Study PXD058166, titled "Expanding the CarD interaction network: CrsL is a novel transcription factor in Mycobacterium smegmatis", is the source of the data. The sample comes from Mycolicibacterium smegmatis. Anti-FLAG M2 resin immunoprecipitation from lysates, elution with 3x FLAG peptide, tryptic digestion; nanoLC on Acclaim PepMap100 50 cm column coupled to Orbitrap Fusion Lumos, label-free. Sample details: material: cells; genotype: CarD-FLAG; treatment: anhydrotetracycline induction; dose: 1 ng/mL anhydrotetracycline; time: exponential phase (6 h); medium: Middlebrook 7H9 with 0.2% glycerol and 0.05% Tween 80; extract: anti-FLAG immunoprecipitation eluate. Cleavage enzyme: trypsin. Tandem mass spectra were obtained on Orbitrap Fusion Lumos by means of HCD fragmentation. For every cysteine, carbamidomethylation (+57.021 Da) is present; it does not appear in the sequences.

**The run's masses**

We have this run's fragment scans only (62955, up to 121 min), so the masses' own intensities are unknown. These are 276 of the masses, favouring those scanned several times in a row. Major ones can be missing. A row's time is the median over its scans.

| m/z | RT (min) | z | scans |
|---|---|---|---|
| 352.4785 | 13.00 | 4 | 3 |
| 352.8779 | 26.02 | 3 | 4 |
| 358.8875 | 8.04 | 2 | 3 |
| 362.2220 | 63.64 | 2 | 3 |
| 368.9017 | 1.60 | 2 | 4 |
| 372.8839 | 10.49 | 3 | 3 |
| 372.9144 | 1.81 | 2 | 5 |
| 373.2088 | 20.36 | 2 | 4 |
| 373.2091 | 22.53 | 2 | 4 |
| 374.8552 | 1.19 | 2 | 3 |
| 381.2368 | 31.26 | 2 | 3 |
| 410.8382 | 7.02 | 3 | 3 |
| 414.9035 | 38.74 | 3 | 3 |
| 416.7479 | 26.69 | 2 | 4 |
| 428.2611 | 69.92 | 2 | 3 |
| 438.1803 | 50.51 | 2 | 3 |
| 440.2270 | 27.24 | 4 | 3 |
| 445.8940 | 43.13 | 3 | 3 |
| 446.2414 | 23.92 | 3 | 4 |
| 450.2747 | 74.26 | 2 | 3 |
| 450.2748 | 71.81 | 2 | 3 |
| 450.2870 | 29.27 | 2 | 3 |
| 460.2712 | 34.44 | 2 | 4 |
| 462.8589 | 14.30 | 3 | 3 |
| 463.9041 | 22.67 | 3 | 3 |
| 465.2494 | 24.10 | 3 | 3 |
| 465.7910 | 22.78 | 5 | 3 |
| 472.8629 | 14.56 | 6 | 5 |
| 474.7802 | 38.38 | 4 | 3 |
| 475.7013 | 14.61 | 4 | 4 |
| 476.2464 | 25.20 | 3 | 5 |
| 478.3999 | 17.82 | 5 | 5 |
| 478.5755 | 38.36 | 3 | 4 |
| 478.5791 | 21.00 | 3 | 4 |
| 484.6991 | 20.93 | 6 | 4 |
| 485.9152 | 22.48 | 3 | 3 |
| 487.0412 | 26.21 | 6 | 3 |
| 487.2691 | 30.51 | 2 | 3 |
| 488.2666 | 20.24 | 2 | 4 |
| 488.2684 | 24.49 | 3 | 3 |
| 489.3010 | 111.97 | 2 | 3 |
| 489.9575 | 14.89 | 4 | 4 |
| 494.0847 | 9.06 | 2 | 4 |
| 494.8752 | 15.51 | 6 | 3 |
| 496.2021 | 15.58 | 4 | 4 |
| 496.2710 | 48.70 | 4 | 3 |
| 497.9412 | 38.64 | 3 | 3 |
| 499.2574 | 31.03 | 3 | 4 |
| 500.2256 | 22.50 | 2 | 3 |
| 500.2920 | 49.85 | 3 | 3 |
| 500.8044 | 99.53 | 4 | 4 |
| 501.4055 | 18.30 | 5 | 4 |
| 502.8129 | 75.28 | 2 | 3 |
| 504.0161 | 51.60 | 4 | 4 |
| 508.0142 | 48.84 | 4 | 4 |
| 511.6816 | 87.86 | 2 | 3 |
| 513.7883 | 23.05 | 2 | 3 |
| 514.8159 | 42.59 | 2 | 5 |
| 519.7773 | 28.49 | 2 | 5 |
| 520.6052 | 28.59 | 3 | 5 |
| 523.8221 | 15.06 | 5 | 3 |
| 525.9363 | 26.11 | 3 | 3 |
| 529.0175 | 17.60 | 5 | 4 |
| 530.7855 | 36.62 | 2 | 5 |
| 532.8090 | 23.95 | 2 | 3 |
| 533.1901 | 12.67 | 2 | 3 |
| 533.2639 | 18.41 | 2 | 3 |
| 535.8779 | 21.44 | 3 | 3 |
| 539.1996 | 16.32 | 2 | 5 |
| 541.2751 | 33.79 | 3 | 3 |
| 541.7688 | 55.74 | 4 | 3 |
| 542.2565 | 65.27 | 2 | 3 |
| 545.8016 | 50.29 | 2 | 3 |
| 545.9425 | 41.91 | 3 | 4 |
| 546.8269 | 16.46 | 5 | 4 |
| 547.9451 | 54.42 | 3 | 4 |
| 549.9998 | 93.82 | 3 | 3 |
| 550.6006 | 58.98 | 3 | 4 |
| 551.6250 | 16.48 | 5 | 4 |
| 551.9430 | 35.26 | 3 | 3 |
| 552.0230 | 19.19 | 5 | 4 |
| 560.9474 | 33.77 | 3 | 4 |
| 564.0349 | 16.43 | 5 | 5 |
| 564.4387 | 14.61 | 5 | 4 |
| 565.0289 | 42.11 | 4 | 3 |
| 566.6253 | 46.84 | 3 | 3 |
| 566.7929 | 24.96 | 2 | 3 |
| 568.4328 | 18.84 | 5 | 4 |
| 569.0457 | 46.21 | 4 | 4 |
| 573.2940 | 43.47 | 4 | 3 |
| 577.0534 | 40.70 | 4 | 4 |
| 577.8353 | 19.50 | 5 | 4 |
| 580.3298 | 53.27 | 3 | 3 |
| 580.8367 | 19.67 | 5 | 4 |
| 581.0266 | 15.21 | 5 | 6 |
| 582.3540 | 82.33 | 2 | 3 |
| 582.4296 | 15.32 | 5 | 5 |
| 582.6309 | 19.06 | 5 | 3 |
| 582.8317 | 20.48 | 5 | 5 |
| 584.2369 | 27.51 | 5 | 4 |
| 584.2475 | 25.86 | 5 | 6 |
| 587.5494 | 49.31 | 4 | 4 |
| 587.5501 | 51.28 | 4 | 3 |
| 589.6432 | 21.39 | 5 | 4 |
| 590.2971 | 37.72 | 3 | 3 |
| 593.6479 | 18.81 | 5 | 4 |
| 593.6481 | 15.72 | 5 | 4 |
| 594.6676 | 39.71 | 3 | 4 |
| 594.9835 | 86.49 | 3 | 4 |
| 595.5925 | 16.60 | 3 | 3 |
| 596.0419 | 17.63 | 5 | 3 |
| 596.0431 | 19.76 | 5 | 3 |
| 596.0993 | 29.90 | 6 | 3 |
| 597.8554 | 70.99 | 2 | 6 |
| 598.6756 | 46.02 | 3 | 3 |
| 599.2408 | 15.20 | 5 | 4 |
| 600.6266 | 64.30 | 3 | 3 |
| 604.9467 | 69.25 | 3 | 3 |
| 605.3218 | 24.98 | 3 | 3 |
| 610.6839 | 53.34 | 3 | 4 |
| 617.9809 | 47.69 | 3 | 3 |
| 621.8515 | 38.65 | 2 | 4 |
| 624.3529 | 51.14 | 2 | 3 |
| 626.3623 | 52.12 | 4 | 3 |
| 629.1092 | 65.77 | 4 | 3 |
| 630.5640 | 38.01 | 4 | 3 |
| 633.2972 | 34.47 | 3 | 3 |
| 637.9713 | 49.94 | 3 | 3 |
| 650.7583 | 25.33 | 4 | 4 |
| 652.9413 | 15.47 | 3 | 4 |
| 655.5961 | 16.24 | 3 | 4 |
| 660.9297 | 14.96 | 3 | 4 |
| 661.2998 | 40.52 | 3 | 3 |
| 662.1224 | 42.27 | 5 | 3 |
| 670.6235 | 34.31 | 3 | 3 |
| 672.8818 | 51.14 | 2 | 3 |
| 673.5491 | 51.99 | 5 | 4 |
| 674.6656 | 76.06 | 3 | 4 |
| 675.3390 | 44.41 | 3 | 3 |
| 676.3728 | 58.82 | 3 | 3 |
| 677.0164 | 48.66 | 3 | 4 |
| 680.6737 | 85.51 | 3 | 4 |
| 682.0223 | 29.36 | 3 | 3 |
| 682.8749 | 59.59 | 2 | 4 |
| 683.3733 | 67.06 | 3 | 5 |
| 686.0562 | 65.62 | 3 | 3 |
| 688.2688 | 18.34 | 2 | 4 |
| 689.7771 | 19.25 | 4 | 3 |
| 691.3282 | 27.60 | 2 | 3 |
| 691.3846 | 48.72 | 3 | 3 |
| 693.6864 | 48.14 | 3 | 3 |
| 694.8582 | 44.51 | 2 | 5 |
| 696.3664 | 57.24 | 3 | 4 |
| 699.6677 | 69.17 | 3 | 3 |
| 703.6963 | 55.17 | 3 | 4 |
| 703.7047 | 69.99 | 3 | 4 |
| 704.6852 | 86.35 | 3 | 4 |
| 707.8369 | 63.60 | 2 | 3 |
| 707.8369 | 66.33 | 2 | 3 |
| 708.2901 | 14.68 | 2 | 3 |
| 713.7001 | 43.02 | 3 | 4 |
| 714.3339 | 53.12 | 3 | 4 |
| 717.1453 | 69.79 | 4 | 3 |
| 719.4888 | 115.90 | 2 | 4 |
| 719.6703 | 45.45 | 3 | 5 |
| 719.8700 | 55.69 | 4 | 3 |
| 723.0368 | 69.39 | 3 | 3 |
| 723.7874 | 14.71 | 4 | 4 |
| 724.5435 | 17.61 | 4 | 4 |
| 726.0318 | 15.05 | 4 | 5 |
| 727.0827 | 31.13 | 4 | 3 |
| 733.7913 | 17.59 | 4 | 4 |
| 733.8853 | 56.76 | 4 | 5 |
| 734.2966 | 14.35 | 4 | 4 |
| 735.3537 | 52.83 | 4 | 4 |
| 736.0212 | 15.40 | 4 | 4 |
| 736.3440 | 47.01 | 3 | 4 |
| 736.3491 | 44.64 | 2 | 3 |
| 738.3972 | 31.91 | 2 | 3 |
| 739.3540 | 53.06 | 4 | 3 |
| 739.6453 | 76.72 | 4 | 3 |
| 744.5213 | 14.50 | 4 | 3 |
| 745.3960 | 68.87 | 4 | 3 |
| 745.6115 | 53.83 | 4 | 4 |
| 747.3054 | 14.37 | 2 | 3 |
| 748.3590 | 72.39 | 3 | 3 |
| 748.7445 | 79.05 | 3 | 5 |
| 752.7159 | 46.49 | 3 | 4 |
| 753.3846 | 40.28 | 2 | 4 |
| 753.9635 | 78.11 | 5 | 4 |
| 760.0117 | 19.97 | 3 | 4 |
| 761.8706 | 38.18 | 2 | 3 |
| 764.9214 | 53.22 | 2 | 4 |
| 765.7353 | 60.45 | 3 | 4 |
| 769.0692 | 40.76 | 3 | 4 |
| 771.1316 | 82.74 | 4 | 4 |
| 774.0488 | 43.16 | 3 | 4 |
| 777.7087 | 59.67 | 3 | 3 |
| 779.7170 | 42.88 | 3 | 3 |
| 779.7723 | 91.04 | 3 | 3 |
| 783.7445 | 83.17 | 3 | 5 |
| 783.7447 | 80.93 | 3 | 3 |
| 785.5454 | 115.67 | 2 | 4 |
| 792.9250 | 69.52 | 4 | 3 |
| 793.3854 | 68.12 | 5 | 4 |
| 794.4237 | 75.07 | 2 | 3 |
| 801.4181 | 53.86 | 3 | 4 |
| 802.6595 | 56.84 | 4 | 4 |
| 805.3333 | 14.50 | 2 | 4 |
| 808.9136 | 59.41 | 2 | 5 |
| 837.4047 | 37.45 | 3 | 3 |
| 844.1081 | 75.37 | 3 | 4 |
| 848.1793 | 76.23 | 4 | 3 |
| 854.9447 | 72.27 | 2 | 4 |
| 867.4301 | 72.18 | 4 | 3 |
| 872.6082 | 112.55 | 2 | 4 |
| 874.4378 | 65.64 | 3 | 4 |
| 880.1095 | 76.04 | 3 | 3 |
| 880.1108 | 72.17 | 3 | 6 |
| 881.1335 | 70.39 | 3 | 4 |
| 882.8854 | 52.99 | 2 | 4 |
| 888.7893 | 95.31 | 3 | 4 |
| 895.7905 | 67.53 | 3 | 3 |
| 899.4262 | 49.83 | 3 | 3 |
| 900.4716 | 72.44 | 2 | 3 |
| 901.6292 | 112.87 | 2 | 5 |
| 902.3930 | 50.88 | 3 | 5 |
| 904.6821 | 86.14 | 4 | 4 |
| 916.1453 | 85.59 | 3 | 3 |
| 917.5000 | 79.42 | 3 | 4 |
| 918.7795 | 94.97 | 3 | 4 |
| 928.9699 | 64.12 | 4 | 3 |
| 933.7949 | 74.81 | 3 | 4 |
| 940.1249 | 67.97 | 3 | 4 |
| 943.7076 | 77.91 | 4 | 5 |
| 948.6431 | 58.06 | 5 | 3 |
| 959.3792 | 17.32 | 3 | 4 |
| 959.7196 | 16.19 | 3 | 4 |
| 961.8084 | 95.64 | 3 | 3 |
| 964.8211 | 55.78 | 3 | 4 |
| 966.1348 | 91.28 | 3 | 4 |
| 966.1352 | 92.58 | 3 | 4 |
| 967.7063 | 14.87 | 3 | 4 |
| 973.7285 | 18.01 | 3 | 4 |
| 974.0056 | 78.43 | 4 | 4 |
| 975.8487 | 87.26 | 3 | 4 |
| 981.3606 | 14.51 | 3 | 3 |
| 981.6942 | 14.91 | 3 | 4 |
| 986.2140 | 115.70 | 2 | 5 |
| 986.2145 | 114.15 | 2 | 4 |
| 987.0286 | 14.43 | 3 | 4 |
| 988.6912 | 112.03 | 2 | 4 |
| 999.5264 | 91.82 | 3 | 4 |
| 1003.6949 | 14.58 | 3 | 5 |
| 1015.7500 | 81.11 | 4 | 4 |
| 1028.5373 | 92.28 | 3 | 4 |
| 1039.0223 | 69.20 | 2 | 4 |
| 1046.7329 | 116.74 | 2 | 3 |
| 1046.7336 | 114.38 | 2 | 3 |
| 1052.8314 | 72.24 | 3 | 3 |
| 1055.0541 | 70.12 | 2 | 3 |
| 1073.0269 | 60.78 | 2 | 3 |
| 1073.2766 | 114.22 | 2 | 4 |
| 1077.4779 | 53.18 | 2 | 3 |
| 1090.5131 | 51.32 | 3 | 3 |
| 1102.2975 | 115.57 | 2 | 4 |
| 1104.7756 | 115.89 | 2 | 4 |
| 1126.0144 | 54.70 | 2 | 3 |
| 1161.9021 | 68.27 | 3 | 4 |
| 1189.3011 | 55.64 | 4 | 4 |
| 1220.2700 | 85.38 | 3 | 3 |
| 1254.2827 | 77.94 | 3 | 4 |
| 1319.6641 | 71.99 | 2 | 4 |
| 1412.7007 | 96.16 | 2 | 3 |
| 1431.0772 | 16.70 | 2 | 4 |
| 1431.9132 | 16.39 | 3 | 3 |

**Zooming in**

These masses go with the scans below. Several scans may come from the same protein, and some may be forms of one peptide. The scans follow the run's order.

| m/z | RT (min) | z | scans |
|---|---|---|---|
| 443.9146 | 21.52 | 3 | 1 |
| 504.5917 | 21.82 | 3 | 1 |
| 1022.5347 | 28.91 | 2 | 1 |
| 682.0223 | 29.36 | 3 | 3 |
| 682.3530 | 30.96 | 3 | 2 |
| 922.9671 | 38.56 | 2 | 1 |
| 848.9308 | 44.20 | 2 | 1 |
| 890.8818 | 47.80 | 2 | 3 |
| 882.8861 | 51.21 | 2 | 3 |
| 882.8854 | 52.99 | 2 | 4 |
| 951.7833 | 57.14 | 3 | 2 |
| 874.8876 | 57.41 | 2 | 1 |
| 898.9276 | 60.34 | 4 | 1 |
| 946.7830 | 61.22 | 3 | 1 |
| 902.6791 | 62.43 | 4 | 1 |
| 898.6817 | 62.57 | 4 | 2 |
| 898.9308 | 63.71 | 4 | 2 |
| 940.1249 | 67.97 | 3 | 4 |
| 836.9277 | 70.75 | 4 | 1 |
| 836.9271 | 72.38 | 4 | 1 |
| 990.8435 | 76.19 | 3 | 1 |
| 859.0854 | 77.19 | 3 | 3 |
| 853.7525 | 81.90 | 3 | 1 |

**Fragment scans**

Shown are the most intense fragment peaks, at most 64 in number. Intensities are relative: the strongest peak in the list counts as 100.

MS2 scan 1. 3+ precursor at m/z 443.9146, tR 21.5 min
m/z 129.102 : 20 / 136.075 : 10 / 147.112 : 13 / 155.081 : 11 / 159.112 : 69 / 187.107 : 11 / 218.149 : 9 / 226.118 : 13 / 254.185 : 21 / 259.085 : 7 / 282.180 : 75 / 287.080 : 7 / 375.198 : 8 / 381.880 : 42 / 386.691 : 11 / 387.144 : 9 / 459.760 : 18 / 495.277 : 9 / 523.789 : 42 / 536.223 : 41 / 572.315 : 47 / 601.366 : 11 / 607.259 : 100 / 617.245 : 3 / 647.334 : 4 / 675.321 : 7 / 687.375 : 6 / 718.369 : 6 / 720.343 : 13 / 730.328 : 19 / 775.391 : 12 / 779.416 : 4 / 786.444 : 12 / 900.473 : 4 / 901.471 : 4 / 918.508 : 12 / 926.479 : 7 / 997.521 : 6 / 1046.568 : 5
Peptide: SVPGAPNRVSFAK (very high)
From: DNA-directed RNA polymerase subunit beta (rpoB, P60281)
Assignments: {"y(1)": 147.112, "y(2)": 218.149, "y(8)": 918.508, "y(8)++": 459.760, "y(9)++": 495.277, "y(10)": 1046.568, "y(10)++": 523.789, "y(11)++": 572.315, "y(11)+++": 381.880, "b(2)": 187.107, "b(8)": 779.416, "y(1)-H2O": 129.102, "a(2)": 159.112, "int PGA": 226.118}

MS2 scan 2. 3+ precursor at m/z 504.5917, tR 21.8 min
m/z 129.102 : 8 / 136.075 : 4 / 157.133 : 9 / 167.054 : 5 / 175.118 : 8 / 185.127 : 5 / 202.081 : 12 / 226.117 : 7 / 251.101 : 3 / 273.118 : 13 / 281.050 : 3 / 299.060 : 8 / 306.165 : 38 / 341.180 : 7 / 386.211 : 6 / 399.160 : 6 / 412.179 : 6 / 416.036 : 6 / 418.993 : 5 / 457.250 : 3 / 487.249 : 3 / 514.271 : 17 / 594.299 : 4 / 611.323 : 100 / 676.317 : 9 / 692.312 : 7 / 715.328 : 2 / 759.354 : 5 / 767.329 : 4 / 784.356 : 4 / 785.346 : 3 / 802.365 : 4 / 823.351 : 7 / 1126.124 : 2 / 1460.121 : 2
Peptide: SNAITNNSVPGAPNR (very high)
From: DNA-directed RNA polymerase subunit beta (rpoB, P60281)
Assignments: {"y(1)": 175.118, "y(4)": 457.250, "y(5)": 514.271, "y(6)": 611.323, "y(6)++": 306.165, "b(2)": 202.081, "b(3)": 273.118, "b(5)": 487.249, "b(7)": 715.328, "b(8)": 802.365, "y(6)-NH3": 594.299, "b(8)-H2O": 784.356, "b(8)-NH3": 785.346, "int AI-CO": 157.133, "int AI": 185.127, "int PGA": 226.117, "int SVPG": 341.180}

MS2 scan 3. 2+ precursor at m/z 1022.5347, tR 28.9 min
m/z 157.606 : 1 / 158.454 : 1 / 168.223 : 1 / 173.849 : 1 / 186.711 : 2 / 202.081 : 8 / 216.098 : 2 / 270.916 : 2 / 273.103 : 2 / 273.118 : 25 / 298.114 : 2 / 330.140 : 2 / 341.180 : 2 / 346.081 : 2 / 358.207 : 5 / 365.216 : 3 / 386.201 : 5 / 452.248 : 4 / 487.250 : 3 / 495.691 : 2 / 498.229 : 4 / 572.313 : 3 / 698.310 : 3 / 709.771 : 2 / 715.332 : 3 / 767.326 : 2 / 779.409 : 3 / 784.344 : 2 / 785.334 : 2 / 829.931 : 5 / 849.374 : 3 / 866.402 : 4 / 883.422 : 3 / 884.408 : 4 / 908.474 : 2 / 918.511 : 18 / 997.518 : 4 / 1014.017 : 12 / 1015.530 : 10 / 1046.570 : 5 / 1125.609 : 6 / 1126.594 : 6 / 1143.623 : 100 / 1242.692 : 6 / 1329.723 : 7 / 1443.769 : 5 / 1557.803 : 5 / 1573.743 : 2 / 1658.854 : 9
Compared with scan 2, the neutral mass is about 532.30 Da heavier. Shared peaks include scan 2's b(2), b(3), b(5) and b(7). Moved by the same mass, divided by the ion's charge: scan 2's y(5) to 1046.570 (y(10) here), y(6) to 1143.623 (y(11) here), y(6)++ to 572.313 (y(11)++ here).
Peptide: SNAITNNSVPGAPNRVSFAK (very high)
From: DNA-directed RNA polymerase subunit beta (rpoB, P60281)
Assignments: {"y(3)": 365.216, "y(4)": 452.248, "y(8)": 918.511, "y(10)": 1046.570, "y(11)": 1143.623, "y(11)++": 572.313, "y(12)": 1242.692, "y(13)": 1329.723, "y(14)": 1443.769, "y(15)": 1557.803, "y(15)++": 779.409, "y(16)": 1658.854, "y(16)++": 829.931, "b(2)": 202.081, "b(3)": 273.118, "b(4)": 386.201, "b(5)": 487.250, "b(7)": 715.332, "y(11)-H2O": 1125.609, "y(11)-NH3": 1126.594, "b(7)-NH3": 698.310, "b(8)-NH3": 785.334, "b(9)-H2O": 883.422, "b(9)-NH3": 884.408, "a(4)": 358.207, "precursor-NH3++": 1014.017, "int TN": 216.098, "int TNN": 330.140, "int SVPG": 341.180}

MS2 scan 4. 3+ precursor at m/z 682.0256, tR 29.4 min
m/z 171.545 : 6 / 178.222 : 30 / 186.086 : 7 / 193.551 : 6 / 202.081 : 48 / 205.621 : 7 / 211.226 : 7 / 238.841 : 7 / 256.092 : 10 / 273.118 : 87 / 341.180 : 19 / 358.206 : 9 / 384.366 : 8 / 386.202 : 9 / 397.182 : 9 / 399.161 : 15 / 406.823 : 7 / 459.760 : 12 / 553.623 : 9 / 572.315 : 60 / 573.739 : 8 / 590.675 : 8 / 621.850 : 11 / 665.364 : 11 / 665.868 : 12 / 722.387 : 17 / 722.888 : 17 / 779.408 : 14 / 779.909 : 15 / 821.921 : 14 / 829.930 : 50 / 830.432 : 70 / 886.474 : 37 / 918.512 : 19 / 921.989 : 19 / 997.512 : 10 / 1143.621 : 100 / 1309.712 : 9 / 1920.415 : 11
The same neutral mass as scan 3, at another charge and at about the same time. Shared peaks include scan 3's b(2), b(3), b(4), y(8), y(11), y(11)++, y(15)++ and y(16)++.
Peptide: SNAITNNSVPGAPNRVSFAK (high)
From: DNA-directed RNA polymerase subunit beta (rpoB, P60281)
Assignments: {"y(8)": 918.512, "y(8)++": 459.760, "y(11)": 1143.621, "y(11)++": 572.315, "y(12)++": 621.850, "y(13)++": 665.364, "y(14)++": 722.387, "y(15)++": 779.408, "y(16)++": 829.930, "y(17)++": 886.474, "y(18)++": 921.989, "b(2)": 202.081, "b(3)": 273.118, "b(4)": 386.202, "b(3)-NH3": 256.092, "a(4)": 358.206, "int NA": 186.086, "int SVPG": 341.180, "y(13)++ isotope": 665.868, "y(14)++ isotope": 722.888, "y(15)++ isotope": 779.909, "y(16)++ isotope": 830.432}

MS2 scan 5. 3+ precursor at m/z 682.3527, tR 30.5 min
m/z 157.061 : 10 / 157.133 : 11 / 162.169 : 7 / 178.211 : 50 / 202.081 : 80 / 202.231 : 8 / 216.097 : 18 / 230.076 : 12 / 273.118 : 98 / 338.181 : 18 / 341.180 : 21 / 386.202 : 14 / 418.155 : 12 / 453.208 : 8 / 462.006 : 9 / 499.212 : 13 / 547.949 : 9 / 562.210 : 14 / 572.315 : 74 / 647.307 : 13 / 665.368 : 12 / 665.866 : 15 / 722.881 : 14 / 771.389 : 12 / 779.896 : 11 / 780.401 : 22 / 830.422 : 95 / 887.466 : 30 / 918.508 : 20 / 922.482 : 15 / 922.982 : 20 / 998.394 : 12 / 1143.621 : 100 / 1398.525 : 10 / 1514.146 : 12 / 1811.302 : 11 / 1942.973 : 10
Relative to scan 4, the neutral mass is about 0.98 Da heavier. Shared peaks include that scan's b(2), b(3), b(4), y(8), y(11), y(11)++ and y(13)++. Shifted by that mass, divided by the ion's charge: scan 4's y(14)++ to 722.881, y(15)++ to 779.896, y(16)++ to 830.422, y(18)++ to 922.482.
Peptide: SNAITNN[+0.9840]SVPGAPNRVSFAK (moderate) or SNAITN[+0.9840]NSVPGAPNRVSFAK (very low)
From: DNA-directed RNA polymerase subunit beta (rpoB, P60281)
Assignments, assuming the first: {"y(8)": 918.508, "y(11)": 1143.621, "y(11)++": 572.315, "y(13)++": 665.368, "y(14)++": 722.881, "y(15)++": 779.896, "y(16)++": 830.422, "y(18)++": 922.482, "b(2)": 202.081, "b(3)": 273.118, "b(4)": 386.202, "y(15)-NH3++": 771.389, "int TN": 216.097, "int NN[+0.9840]": 230.076, "int SVPG": 341.180, "int TNN[+0.9840]S": 418.155, "y(13)++ isotope": 665.866, "y(18)++ isotope": 922.982}

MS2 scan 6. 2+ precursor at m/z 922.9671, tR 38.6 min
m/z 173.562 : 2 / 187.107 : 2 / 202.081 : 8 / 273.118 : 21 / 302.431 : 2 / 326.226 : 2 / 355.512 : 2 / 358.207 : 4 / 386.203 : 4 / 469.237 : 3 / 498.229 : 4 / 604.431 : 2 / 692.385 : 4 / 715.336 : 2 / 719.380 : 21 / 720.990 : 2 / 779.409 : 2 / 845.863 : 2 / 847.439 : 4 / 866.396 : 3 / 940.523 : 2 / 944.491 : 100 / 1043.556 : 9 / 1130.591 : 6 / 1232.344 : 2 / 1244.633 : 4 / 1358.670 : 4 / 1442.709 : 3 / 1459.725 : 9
Relative to scan 3, this peptide measures about 199.14 Da lighter. Shared peaks include that scan's b(2), b(3), b(4) and b(7). Shifted by that mass: that scan's y(8) to 719.380 (y(6) here), y(10) to 847.439 (y(8) here), y(11) to 944.491 (y(9) here), y(12) to 1043.556 (y(10) here), y(13) to 1130.591 (y(11) here).
Peptide: SNAITNNSVPGAPNRVSF (very high)
From: DNA-directed RNA polymerase subunit beta (rpoB, P60281)
Assignments: {"y(6)": 719.380, "y(8)": 847.439, "y(9)": 944.491, "y(10)": 1043.556, "y(11)": 1130.591, "y(12)": 1244.633, "y(13)": 1358.670, "y(14)": 1459.725, "b(2)": 202.081, "b(3)": 273.118, "b(4)": 386.203, "b(7)": 715.336, "b(5)-H2O": 469.237, "a(4)": 358.207, "int SV": 187.107}

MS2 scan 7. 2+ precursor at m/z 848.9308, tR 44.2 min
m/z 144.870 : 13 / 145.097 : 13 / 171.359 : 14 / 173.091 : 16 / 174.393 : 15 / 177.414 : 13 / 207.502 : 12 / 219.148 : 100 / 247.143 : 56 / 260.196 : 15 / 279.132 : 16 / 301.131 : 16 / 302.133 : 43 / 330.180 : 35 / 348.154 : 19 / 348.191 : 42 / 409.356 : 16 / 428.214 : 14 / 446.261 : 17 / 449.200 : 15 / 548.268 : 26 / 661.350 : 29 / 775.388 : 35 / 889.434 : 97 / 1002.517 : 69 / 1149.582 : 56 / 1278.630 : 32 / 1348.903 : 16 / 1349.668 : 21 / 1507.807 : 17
Peptide: FVTAEFINNNTGEIK (very high)
From: DNA-directed RNA polymerase subunit beta (rpoB, P60281)
Assignments: {"y(2)": 260.196, "y(4)": 446.261, "y(6)": 661.350, "y(7)": 775.388, "y(8)": 889.434, "y(9)": 1002.517, "y(10)": 1149.582, "y(11)": 1278.630, "y(12)": 1349.668, "b(2)": 247.143, "b(3)": 348.191, "b(5)": 548.268, "b(3)-H2O": 330.180, "a(2)": 219.148, "int TA-CO": 145.097, "int TA": 173.091, "int TAE": 302.133, "int AEF": 348.154, "int TAEF": 449.200}

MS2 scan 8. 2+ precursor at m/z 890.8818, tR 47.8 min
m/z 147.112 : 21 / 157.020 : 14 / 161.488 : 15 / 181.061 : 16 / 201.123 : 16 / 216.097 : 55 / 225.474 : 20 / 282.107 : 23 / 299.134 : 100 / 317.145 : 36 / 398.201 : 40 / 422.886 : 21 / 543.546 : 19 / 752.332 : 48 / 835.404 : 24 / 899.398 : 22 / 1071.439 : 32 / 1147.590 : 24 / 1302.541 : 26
Peptide: SQTVFM[+15.9949]GDFPMM[+15.9949]TEK (low) or SQTVFM[+15.9949]GDFPM[+15.9949]MTEK (low)
From: DNA-directed RNA polymerase subunit beta (rpoB, P60281)
Assignments, assuming the first: {"y(1)": 147.112, "y(6)": 752.332, "y(7)": 899.398, "y(9)": 1071.439, "b(2)": 216.097, "b(3)": 317.145, "y(7)-CH4SO": 835.404, "b(3)-H2O": 299.134, "b(4)-H2O": 398.201, "int TV": 201.123}

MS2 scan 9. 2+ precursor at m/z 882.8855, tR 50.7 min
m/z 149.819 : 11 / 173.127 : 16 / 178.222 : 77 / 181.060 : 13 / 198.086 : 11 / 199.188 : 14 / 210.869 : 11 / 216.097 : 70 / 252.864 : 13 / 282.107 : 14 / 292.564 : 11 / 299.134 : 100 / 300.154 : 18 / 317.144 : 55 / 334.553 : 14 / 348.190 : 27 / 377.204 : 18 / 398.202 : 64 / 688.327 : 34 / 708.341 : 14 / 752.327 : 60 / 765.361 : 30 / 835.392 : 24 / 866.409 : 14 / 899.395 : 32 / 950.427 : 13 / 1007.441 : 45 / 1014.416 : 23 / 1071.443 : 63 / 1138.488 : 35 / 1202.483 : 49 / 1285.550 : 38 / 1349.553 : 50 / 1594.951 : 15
Peptide: SQTVFMGDFPMM[+15.9949]TEK (low) or SQTVFMGDFPM[+15.9949]MTEK (low)
From: DNA-directed RNA polymerase subunit beta (rpoB, P60281)
Assignments, assuming the first: {"y(3)": 377.204, "y(6)": 752.327, "y(7)": 899.395, "y(8)": 1014.416, "y(9)": 1071.443, "y(10)": 1202.483, "y(11)": 1349.553, "b(2)": 216.097, "b(3)": 317.144, "y(6)-CH4SO": 688.327, "y(7)-CH4SO": 835.392, "y(8)-CH4SO": 950.427, "y(9)-CH4SO": 1007.441, "y(10)-CH4SO": 1138.488, "y(11)-CH4SO": 1285.550, "b(2)-H2O": 198.086, "b(3)-H2O": 299.134, "b(4)-H2O": 398.202, "int TVF": 348.190}

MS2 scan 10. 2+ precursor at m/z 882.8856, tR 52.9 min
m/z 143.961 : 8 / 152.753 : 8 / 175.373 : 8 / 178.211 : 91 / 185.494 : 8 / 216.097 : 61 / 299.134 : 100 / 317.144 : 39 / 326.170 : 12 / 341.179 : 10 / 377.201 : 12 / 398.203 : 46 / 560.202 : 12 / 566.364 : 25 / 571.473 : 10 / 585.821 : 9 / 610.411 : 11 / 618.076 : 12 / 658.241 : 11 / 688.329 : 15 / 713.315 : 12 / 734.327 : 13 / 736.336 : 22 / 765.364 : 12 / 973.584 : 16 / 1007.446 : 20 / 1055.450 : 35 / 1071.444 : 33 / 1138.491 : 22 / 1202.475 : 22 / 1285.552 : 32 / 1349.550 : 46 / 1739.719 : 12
Peptide: SQTVFM[+15.9949]GDFPMMTEK (high)
From: DNA-directed RNA polymerase subunit beta (rpoB, P60281)
Assignments: {"y(3)": 377.201, "y(6)": 736.336, "y(9)": 1055.450, "y(10)": 1202.475, "y(11)": 1349.550, "b(2)": 216.097, "b(3)": 317.144, "y(10)-CH4SO": 1138.491, "y(11)-CH4SO": 1285.552, "b(3)-H2O": 299.134, "b(4)-H2O": 398.203}

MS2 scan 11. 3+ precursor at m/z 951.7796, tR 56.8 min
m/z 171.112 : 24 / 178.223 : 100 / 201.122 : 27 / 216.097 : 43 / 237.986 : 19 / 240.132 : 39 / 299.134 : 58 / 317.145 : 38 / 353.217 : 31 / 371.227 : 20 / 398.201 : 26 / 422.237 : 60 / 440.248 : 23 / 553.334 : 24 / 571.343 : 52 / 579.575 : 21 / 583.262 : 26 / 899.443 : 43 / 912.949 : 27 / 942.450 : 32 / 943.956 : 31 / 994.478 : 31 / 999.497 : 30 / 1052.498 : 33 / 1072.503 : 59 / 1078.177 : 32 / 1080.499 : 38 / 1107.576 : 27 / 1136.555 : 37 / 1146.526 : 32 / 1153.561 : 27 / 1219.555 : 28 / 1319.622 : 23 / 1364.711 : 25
Peptide: SQTVFM[+15.9949]GDFPMMTEKGTFIINGTER (low) or SQTVFMGDFPM[+15.9949]MTEKGTFIINGTER (very low) or SQTVFMGDFPMM[+15.9949]TEKGTFIINGTER (very low)
From: DNA-directed RNA polymerase subunit beta (rpoB, P60281)
Assignments, assuming the first: {"y(10)": 1107.576, "y(12)": 1364.711, "y(16)++": 912.949, "y(19)++": 1072.503, "y(21)++": 1219.555, "y(23)++": 1319.622, "b(2)": 216.097, "b(3)": 317.145, "b(3)-H2O": 299.134, "b(4)-H2O": 398.201}

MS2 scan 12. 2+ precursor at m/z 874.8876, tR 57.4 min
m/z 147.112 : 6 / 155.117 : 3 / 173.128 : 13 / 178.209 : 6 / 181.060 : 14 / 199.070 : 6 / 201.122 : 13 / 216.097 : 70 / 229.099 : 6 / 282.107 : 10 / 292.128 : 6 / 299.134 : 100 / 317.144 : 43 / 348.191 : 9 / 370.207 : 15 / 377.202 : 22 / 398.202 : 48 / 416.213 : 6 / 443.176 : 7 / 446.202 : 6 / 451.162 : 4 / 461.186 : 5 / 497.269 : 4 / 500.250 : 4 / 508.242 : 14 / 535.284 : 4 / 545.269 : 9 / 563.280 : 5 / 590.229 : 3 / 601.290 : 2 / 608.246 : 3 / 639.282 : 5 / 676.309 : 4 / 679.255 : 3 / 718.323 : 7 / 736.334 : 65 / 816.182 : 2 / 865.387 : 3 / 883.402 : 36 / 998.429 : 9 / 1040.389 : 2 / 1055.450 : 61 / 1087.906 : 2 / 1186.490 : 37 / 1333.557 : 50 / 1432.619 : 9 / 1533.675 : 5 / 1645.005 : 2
Compared with scan 10, this peptide measures about 16.00 Da lighter. Recurring here: scan 10's b(2), b(3), y(3), y(6) and y(9). Shifted by that mass: that scan's y(10) to 1186.490, y(11) to 1333.557.
Peptide: SQTVFMGDFPMMTEK (very high)
From: DNA-directed RNA polymerase subunit beta (rpoB, P60281)
Assignments: {"y(1)": 147.112, "y(3)": 377.202, "y(4)": 508.242, "y(5)": 639.282, "y(6)": 736.334, "y(7)": 883.402, "y(8)": 998.429, "y(9)": 1055.450, "y(10)": 1186.490, "y(11)": 1333.557, "y(12)": 1432.619, "y(13)": 1533.675, "b(2)": 216.097, "b(3)": 317.144, "b(4)": 416.213, "b(5)": 563.280, "y(6)-H2O": 718.323, "y(7)-H2O": 865.387, "b(2)-NH3": 199.070, "b(3)-H2O": 299.134, "b(4)-H2O": 398.202, "b(5)-H2O": 545.269, "b(6)-H2O": 676.309, "a(5)": 535.284, "int TV-CO": 173.128, "int TV": 201.122, "int PM": 229.099, "int TVF": 348.191, "int FMGD": 451.162, "int PMMT": 461.186, "int PMMTE": 590.229}

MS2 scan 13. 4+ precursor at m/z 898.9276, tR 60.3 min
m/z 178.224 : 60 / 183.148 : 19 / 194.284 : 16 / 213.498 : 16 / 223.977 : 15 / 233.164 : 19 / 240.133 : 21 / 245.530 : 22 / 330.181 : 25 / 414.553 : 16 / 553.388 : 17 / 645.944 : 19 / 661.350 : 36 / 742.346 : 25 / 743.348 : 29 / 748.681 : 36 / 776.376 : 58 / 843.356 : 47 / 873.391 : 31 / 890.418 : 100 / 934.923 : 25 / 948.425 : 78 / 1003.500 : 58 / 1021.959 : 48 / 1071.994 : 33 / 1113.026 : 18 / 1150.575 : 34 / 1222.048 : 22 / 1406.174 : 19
Peptide: ASVDECKDKDMTYAAPLFVTAEFINN[+0.9840]NTGEIK (moderate) or ASVDECKDKDMTYAAPLFVTAEFINNN[+0.9840]TGEIK (very low)
From: DNA-directed RNA polymerase subunit beta (rpoB, P60281)
Assignments, assuming the first: {"y(6)": 661.350, "y(7)": 776.376, "y(8)": 890.418, "y(9)": 1003.500, "y(10)": 1150.575, "b(15)++": 843.356, "b(17)++": 948.425, "b(18)++": 1021.959, "b(22)++": 1222.048, "y(8)-NH3": 873.391, "b(3)-H2O": 240.133}

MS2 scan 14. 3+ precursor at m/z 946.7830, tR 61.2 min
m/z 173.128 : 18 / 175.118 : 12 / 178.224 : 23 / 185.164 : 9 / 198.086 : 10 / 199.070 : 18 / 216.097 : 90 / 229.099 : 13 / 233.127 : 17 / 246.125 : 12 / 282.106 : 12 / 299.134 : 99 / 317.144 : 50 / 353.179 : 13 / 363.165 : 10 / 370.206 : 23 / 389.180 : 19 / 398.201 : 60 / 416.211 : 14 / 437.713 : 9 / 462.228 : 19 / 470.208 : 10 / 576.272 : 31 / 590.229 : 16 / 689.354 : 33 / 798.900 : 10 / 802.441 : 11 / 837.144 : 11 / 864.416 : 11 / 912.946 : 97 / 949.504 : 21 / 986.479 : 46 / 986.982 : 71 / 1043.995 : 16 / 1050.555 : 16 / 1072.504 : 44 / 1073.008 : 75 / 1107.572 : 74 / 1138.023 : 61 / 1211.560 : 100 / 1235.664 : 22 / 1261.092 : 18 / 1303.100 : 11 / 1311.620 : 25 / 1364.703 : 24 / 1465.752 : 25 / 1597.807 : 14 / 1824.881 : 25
Peptide: SQTVFMGDFPMMTEKGTFIINGTER at M+1 (very high)
From: DNA-directed RNA polymerase subunit beta (rpoB, P60281)
Assignments: {"y(1)": 175.118, "y(4)": 462.228, "y(5)": 576.272, "y(6)": 689.354, "y(7)": 802.441, "y(8)": 949.504, "y(9)": 1050.555, "y(10)": 1107.572, "y(11)": 1235.664, "y(12)": 1364.703, "y(13)": 1465.752, "y(14)++": 798.900, "y(15)++": 864.416, "y(16)": 1824.881, "y(16)++": 912.946, "y(17)++": 986.479, "y(18)++": 1043.995, "y(19)++": 1072.504, "y(20)++": 1138.023, "y(21)++": 1211.560, "y(22)++": 1261.092, "y(23)++": 1311.620, "b(2)": 216.097, "b(3)": 317.144, "b(4)": 416.211, "y(23)-NH3++": 1303.100, "b(2)-H2O": 198.086, "b(2)-NH3": 199.070, "b(3)-H2O": 299.134, "b(4)-H2O": 398.201, "int PM": 229.099, "int PMMTE": 590.229, "y(17)++ isotope": 986.982, "y(19)++ isotope": 1073.008}

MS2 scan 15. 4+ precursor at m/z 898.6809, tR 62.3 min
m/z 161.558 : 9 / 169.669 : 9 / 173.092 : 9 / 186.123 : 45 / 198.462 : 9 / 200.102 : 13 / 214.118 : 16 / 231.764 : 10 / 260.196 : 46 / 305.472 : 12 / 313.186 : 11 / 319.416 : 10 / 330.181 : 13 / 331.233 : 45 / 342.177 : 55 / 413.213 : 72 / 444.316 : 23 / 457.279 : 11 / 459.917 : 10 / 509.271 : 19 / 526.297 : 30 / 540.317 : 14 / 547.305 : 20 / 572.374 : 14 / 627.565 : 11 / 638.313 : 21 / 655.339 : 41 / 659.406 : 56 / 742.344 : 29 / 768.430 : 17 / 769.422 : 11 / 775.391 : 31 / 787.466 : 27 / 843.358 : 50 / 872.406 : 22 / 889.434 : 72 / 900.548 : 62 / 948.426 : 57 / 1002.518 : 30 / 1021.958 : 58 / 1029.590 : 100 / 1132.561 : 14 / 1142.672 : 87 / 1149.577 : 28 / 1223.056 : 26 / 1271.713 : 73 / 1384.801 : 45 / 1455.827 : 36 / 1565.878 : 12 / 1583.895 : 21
Compared with scan 7, the neutral mass is about 1894.85 Da heavier. Shared peaks include that scan's y(2), y(7), y(8), y(9) and y(10).
Peptide: ASVDECKDKDMTYAAPLFVTAEFINNNTGEIK (high)
From: DNA-directed RNA polymerase subunit beta (rpoB, P60281)
Assignments: {"y(2)": 260.196, "y(5)": 547.305, "y(7)": 775.391, "y(8)": 889.434, "y(9)": 1002.518, "y(10)": 1149.577, "b(15)++": 843.358, "b(17)++": 948.426, "b(18)++": 1021.958, "y(8)-NH3": 872.406, "y(10)-NH3": 1132.561, "int PLFV": 457.279}
Apparently also in the isolation window: NVQALEIELQSQLALK [z=2] - b(2) 214.118, y(3) 331.233, b(3) 342.177, b(4) 413.213, y(4) 444.316, b(5) 526.297, y(5) 572.374, b(6) 655.339, y(6) 659.406, y(7) 787.466, y(8) 900.548, y(9) 1029.590, y(10) 1142.672, y(11) 1271.713, y(12) 1384.801, y(13) 1455.827, y(14) 1583.895

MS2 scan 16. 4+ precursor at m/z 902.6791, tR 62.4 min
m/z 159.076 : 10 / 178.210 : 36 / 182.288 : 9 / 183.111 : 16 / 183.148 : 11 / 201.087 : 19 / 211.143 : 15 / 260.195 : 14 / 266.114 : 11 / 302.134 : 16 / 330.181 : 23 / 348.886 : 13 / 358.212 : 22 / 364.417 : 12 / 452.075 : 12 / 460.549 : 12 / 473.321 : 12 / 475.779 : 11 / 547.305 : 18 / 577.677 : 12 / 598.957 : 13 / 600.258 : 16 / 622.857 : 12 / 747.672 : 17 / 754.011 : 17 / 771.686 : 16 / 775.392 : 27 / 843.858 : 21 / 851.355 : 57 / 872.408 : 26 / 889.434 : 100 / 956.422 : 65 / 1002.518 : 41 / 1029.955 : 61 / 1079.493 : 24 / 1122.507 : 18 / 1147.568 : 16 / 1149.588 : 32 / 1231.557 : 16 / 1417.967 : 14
Compared with scan 15, this peptide measures about 15.99 Da heavier. Shared peaks include that scan's y(2), y(5), y(7), y(8), y(9) and y(10). Shifted by that mass, divided by the ion's charge: that scan's b(15)++ to 851.355, b(17)++ to 956.422, b(18)++ to 1029.955.
Peptide: ASVDECKDKDM[+15.9949]TYAAPLFVTAEFINNNTGEIK (high)
From: DNA-directed RNA polymerase subunit beta (rpoB, P60281)
Assignments: {"y(2)": 260.195, "y(5)": 547.305, "y(7)": 775.392, "y(8)": 889.434, "y(9)": 1002.518, "y(10)": 1149.588, "b(2)": 159.076, "b(15)++": 851.355, "b(16)+++": 600.258, "b(17)++": 956.422, "b(18)++": 1029.955, "b(19)++": 1079.493, "y(8)-NH3": 872.408, "int PL-CO": 183.148, "int AE": 201.087, "int PL": 211.143, "int SVD": 302.134, "int PLF": 358.212}

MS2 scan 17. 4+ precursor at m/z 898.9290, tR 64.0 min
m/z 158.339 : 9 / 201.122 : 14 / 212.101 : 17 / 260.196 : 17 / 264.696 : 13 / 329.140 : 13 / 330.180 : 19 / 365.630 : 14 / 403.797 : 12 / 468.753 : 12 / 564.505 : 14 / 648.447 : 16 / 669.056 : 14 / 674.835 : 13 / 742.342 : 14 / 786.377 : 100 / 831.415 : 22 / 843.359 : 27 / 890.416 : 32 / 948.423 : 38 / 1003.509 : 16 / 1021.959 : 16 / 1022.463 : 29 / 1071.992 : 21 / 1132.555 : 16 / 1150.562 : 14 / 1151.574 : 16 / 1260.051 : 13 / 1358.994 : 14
Peptide: ASVDECKDKDMTYAAPLFVTAEFINN[+0.9840]NTGEIK (very low) or ASVDECKDKDMTYAAPLFVTAEFINNN[+0.9840]TGEIK (very low) or ASVDECKDKDMTYAAPLFVTAEFIN[+0.9840]NNTGEIK (very low)
From: DNA-directed RNA polymerase subunit beta (rpoB, P60281), if the peptide is right
Assignments, assuming the first: {"y(2)": 260.196, "y(8)": 890.416, "y(9)": 1003.509, "y(10)": 1150.562, "b(15)++": 843.359, "b(17)++": 948.423, "b(18)++": 1021.959, "y(10)-H2O": 1132.555, "b(18)++ isotope": 1022.463, "y(10) isotope": 1151.574}

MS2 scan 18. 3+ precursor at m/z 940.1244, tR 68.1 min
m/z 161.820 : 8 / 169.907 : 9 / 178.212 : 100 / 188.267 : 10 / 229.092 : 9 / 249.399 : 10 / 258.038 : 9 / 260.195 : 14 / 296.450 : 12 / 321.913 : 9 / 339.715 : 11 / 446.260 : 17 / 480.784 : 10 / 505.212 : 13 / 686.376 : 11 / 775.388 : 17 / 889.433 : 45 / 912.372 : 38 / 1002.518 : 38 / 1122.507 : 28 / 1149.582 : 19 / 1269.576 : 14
Against scan 16, the neutral mass is about 789.34 Da lighter. The peaks in common include scan 16's y(2), y(7), y(8), y(9) and y(10).
Peptide: DKDM[+15.9949]TYAAPLFVTAEFINNNTGEIK (high)
From: DNA-directed RNA polymerase subunit beta (rpoB, P60281)
Assignments: {"y(2)": 260.195, "y(4)": 446.260, "y(7)": 775.388, "y(8)": 889.433, "y(9)": 1002.518, "y(10)": 1149.582, "b(8)": 912.372, "b(9)++": 505.212, "b(10)": 1122.507, "b(11)": 1269.576, "int NN": 229.092}

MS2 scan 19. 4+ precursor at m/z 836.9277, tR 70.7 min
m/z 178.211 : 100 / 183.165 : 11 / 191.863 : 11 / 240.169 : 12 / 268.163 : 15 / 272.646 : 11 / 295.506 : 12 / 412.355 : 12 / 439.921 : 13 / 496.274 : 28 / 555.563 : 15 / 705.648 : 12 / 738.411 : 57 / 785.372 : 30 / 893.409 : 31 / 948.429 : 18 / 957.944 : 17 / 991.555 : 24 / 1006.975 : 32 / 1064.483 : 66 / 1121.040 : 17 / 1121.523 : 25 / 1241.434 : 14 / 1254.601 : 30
Peptide: LREPLEVPGLLDVQTDSFEW[+31.9898]LVGSDRWR (very low) or LREPLEVPGLLDVQTDSFEWLVGSDRW[+31.9898]R (very low)
From: DNA-directed RNA polymerase subunit beta (rpoB, P60281), if the peptide is right
Assignments, assuming the first: {"y(12)++": 785.372, "y(14)++": 893.409, "y(16)++": 1006.975, "y(17)++": 1064.483, "y(18)++": 1121.040, "y(21)++": 1254.601, "b(6)": 738.411, "b(9)": 991.555, "b(9)++": 496.274, "y(15)-H2O++": 948.429, "int PGL": 268.163}

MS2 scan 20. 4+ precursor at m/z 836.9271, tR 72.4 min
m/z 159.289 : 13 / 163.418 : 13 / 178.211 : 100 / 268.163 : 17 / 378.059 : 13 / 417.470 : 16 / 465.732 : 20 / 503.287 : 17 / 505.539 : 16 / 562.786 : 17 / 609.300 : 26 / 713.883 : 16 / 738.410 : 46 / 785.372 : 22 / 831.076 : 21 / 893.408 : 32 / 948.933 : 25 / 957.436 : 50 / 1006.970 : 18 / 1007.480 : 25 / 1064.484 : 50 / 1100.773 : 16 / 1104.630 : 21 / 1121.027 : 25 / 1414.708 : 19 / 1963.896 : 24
Peptide: LREPLEVPGLLDVQTDSFEW[+31.9898]LVGSDRWR (very low) or LREPLEVPGLLDVQTDSFEWLVGSDRW[+31.9898]R (very low)
From: DNA-directed RNA polymerase subunit beta (rpoB, P60281), if the peptide is right
Assignments, assuming the first: {"y(12)++": 785.372, "y(14)++": 893.408, "y(15)++": 957.436, "y(16)++": 1006.970, "y(17)++": 1064.484, "y(18)++": 1121.027, "b(6)": 738.410, "b(10)": 1104.630, "int PGL": 268.163}

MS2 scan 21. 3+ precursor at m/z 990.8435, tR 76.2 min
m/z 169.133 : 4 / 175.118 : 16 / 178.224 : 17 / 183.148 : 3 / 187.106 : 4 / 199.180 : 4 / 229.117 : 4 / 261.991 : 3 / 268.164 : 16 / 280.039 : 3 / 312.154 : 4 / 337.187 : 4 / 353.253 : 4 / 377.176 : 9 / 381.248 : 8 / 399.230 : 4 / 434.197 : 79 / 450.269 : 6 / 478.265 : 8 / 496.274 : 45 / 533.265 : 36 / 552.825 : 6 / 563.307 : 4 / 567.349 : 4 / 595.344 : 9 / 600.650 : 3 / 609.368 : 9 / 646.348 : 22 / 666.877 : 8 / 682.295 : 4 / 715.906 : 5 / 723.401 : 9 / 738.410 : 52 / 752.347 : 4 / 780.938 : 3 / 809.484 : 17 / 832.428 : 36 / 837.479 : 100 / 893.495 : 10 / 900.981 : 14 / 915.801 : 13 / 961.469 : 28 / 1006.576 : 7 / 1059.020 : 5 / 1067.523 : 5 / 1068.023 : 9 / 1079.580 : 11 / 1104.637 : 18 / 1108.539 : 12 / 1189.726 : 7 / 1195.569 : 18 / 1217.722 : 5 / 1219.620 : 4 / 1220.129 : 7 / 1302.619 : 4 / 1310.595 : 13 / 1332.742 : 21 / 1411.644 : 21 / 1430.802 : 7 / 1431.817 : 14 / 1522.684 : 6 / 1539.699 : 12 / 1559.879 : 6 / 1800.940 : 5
Peptide: LREPLEVPGLLDVQTDSFEWLVGSDR (very high)
From: DNA-directed RNA polymerase subunit beta (rpoB, P60281)
Assignments: {"y(1)": 175.118, "y(3)": 377.176, "y(4)": 434.197, "y(5)": 533.265, "y(6)": 646.348, "y(7)": 832.428, "y(8)": 961.469, "y(9)": 1108.539, "y(10)": 1195.569, "y(11)": 1310.595, "y(12)": 1411.644, "y(13)": 1539.699, "y(19)++": 1067.523, "b(3)": 399.230, "b(5)": 609.368, "b(6)": 738.410, "b(7)": 837.479, "b(10)": 1104.637, "b(10)++": 552.825, "b(11)": 1217.722, "b(12)": 1332.742, "b(12)++": 666.877, "b(13)": 1431.817, "b(14)": 1559.879, "b(21)++": 1219.620, "y(13)-NH3": 1522.684, "a(7)": 809.484, "a(11)": 1189.726, "int EV": 229.117, "int PGL": 268.164, "int PGLL": 381.248, "int PGLLD": 496.274, "int PGLLDV": 595.344, "y(19)++ isotope": 1068.023, "b(21)++ isotope": 1220.129}

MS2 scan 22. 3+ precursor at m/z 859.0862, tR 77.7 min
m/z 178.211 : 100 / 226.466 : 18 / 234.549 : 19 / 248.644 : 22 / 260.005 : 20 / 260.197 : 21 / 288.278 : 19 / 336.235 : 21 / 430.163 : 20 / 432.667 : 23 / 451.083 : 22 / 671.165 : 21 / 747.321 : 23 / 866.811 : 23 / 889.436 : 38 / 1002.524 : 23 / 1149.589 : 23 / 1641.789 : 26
Against scan 18, the neutral mass is about 243.11 Da lighter. The peaks in common include that scan's y(2), y(8), y(9) and y(10).
Peptide: DM[+15.9949]TYAAPLFVTAEFINNNTGEIK (low)
From: DNA-directed RNA polymerase subunit beta (rpoB, P60281), if the peptide is right
Assignments: {"y(2)": 260.197, "y(8)": 889.436, "y(9)": 1002.524, "y(10)": 1149.589}

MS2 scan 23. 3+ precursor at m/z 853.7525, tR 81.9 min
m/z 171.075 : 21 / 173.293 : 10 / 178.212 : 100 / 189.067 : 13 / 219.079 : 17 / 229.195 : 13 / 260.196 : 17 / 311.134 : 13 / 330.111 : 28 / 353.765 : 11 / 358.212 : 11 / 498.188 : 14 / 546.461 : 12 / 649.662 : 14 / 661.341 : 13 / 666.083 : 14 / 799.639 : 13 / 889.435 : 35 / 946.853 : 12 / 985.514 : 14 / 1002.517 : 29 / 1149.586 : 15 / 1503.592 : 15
Compared with scan 7, the neutral mass is about 862.39 Da heavier. The peaks in common include that scan's y(2), y(8), y(9) and y(10).
Peptide: DMTYAAPLFVTAEFINNNTGEIK (low)
From: DNA-directed RNA polymerase subunit beta (rpoB, P60281), if the peptide is right
Assignments: {"y(2)": 260.196, "y(8)": 889.435, "y(9)": 1002.517, "y(10)": 1149.586, "b(3)-H2O": 330.111, "a(2)": 219.079, "int PLF": 358.212}

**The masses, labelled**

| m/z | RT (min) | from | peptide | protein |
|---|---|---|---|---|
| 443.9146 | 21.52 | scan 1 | SVPGAPNRVSFAK | rpoB |
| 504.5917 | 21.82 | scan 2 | SNAITNNSVPGAPNR | rpoB |
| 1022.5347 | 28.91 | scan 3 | SNAITNNSVPGAPNRVSFAK | rpoB |
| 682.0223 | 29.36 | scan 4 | SNAITNNSVPGAPNRVSFAK | rpoB |
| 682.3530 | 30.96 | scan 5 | SNAITNN[+0.9840]SVPGAPNRVSFAK (site uncertain) | rpoB |
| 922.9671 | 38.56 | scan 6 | SNAITNNSVPGAPNRVSF | rpoB |
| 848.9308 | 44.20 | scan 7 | FVTAEFINNNTGEIK | rpoB |
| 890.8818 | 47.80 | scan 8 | SQTVFM[+15.9949]GDFPMM[+15.9949]TEK (site uncertain) | rpoB |
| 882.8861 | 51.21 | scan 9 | SQTVFMGDFPMM[+15.9949]TEK (site uncertain) | rpoB |
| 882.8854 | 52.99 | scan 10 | SQTVFM[+15.9949]GDFPMMTEK | rpoB |
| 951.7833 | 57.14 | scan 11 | SQTVFM[+15.9949]GDFPMMTEKGTFIINGTER (site uncertain) | rpoB |
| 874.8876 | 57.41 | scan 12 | SQTVFMGDFPMMTEK | rpoB |
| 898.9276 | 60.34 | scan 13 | ASVDECKDKDMTYAAPLFVTAEFINN[+0.9840]NTGEIK (site uncertain) | rpoB |
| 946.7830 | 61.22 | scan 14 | SQTVFMGDFPMMTEKGTFIINGTER at M+1 | rpoB |
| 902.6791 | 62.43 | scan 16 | ASVDECKDKDM[+15.9949]TYAAPLFVTAEFINNNTGEIK | rpoB |
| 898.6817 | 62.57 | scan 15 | ASVDECKDKDMTYAAPLFVTAEFINNNTGEIK | rpoB |
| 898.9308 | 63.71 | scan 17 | ASVDECKDKDMTYAAPLFVTAEFINN[+0.9840]NTGEIK (only a guess) | rpoB, if the peptide is right |
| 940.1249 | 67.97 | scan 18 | DKDM[+15.9949]TYAAPLFVTAEFINNNTGEIK | rpoB |
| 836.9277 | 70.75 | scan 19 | LREPLEVPGLLDVQTDSFEW[+31.9898]LVGSDRWR (only a guess) | rpoB, if the peptide is right |
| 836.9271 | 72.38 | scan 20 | LREPLEVPGLLDVQTDSFEW[+31.9898]LVGSDRWR (only a guess) | rpoB, if the peptide is right |
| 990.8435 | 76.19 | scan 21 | LREPLEVPGLLDVQTDSFEWLVGSDR | rpoB |
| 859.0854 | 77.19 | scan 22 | DM[+15.9949]TYAAPLFVTAEFINNNTGEIK (uncertain) | rpoB, if the peptide is right |
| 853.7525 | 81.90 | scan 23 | DMTYAAPLFVTAEFINNNTGEIK (uncertain) | rpoB, if the peptide is right |

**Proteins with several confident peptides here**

- Scans 1, 2, 3, 4, 5, 6, 7, 8, 9, 10, 11, 12, 13, 14, 15, 16, 18 and 21: 10 peptides of DNA-directed RNA polymerase subunit beta (rpoB, P60281). These scans cover residues 15-60 and 108-164 of its 1169 residues. Scans 17, 19, 20, 22 and 23 may belong here too.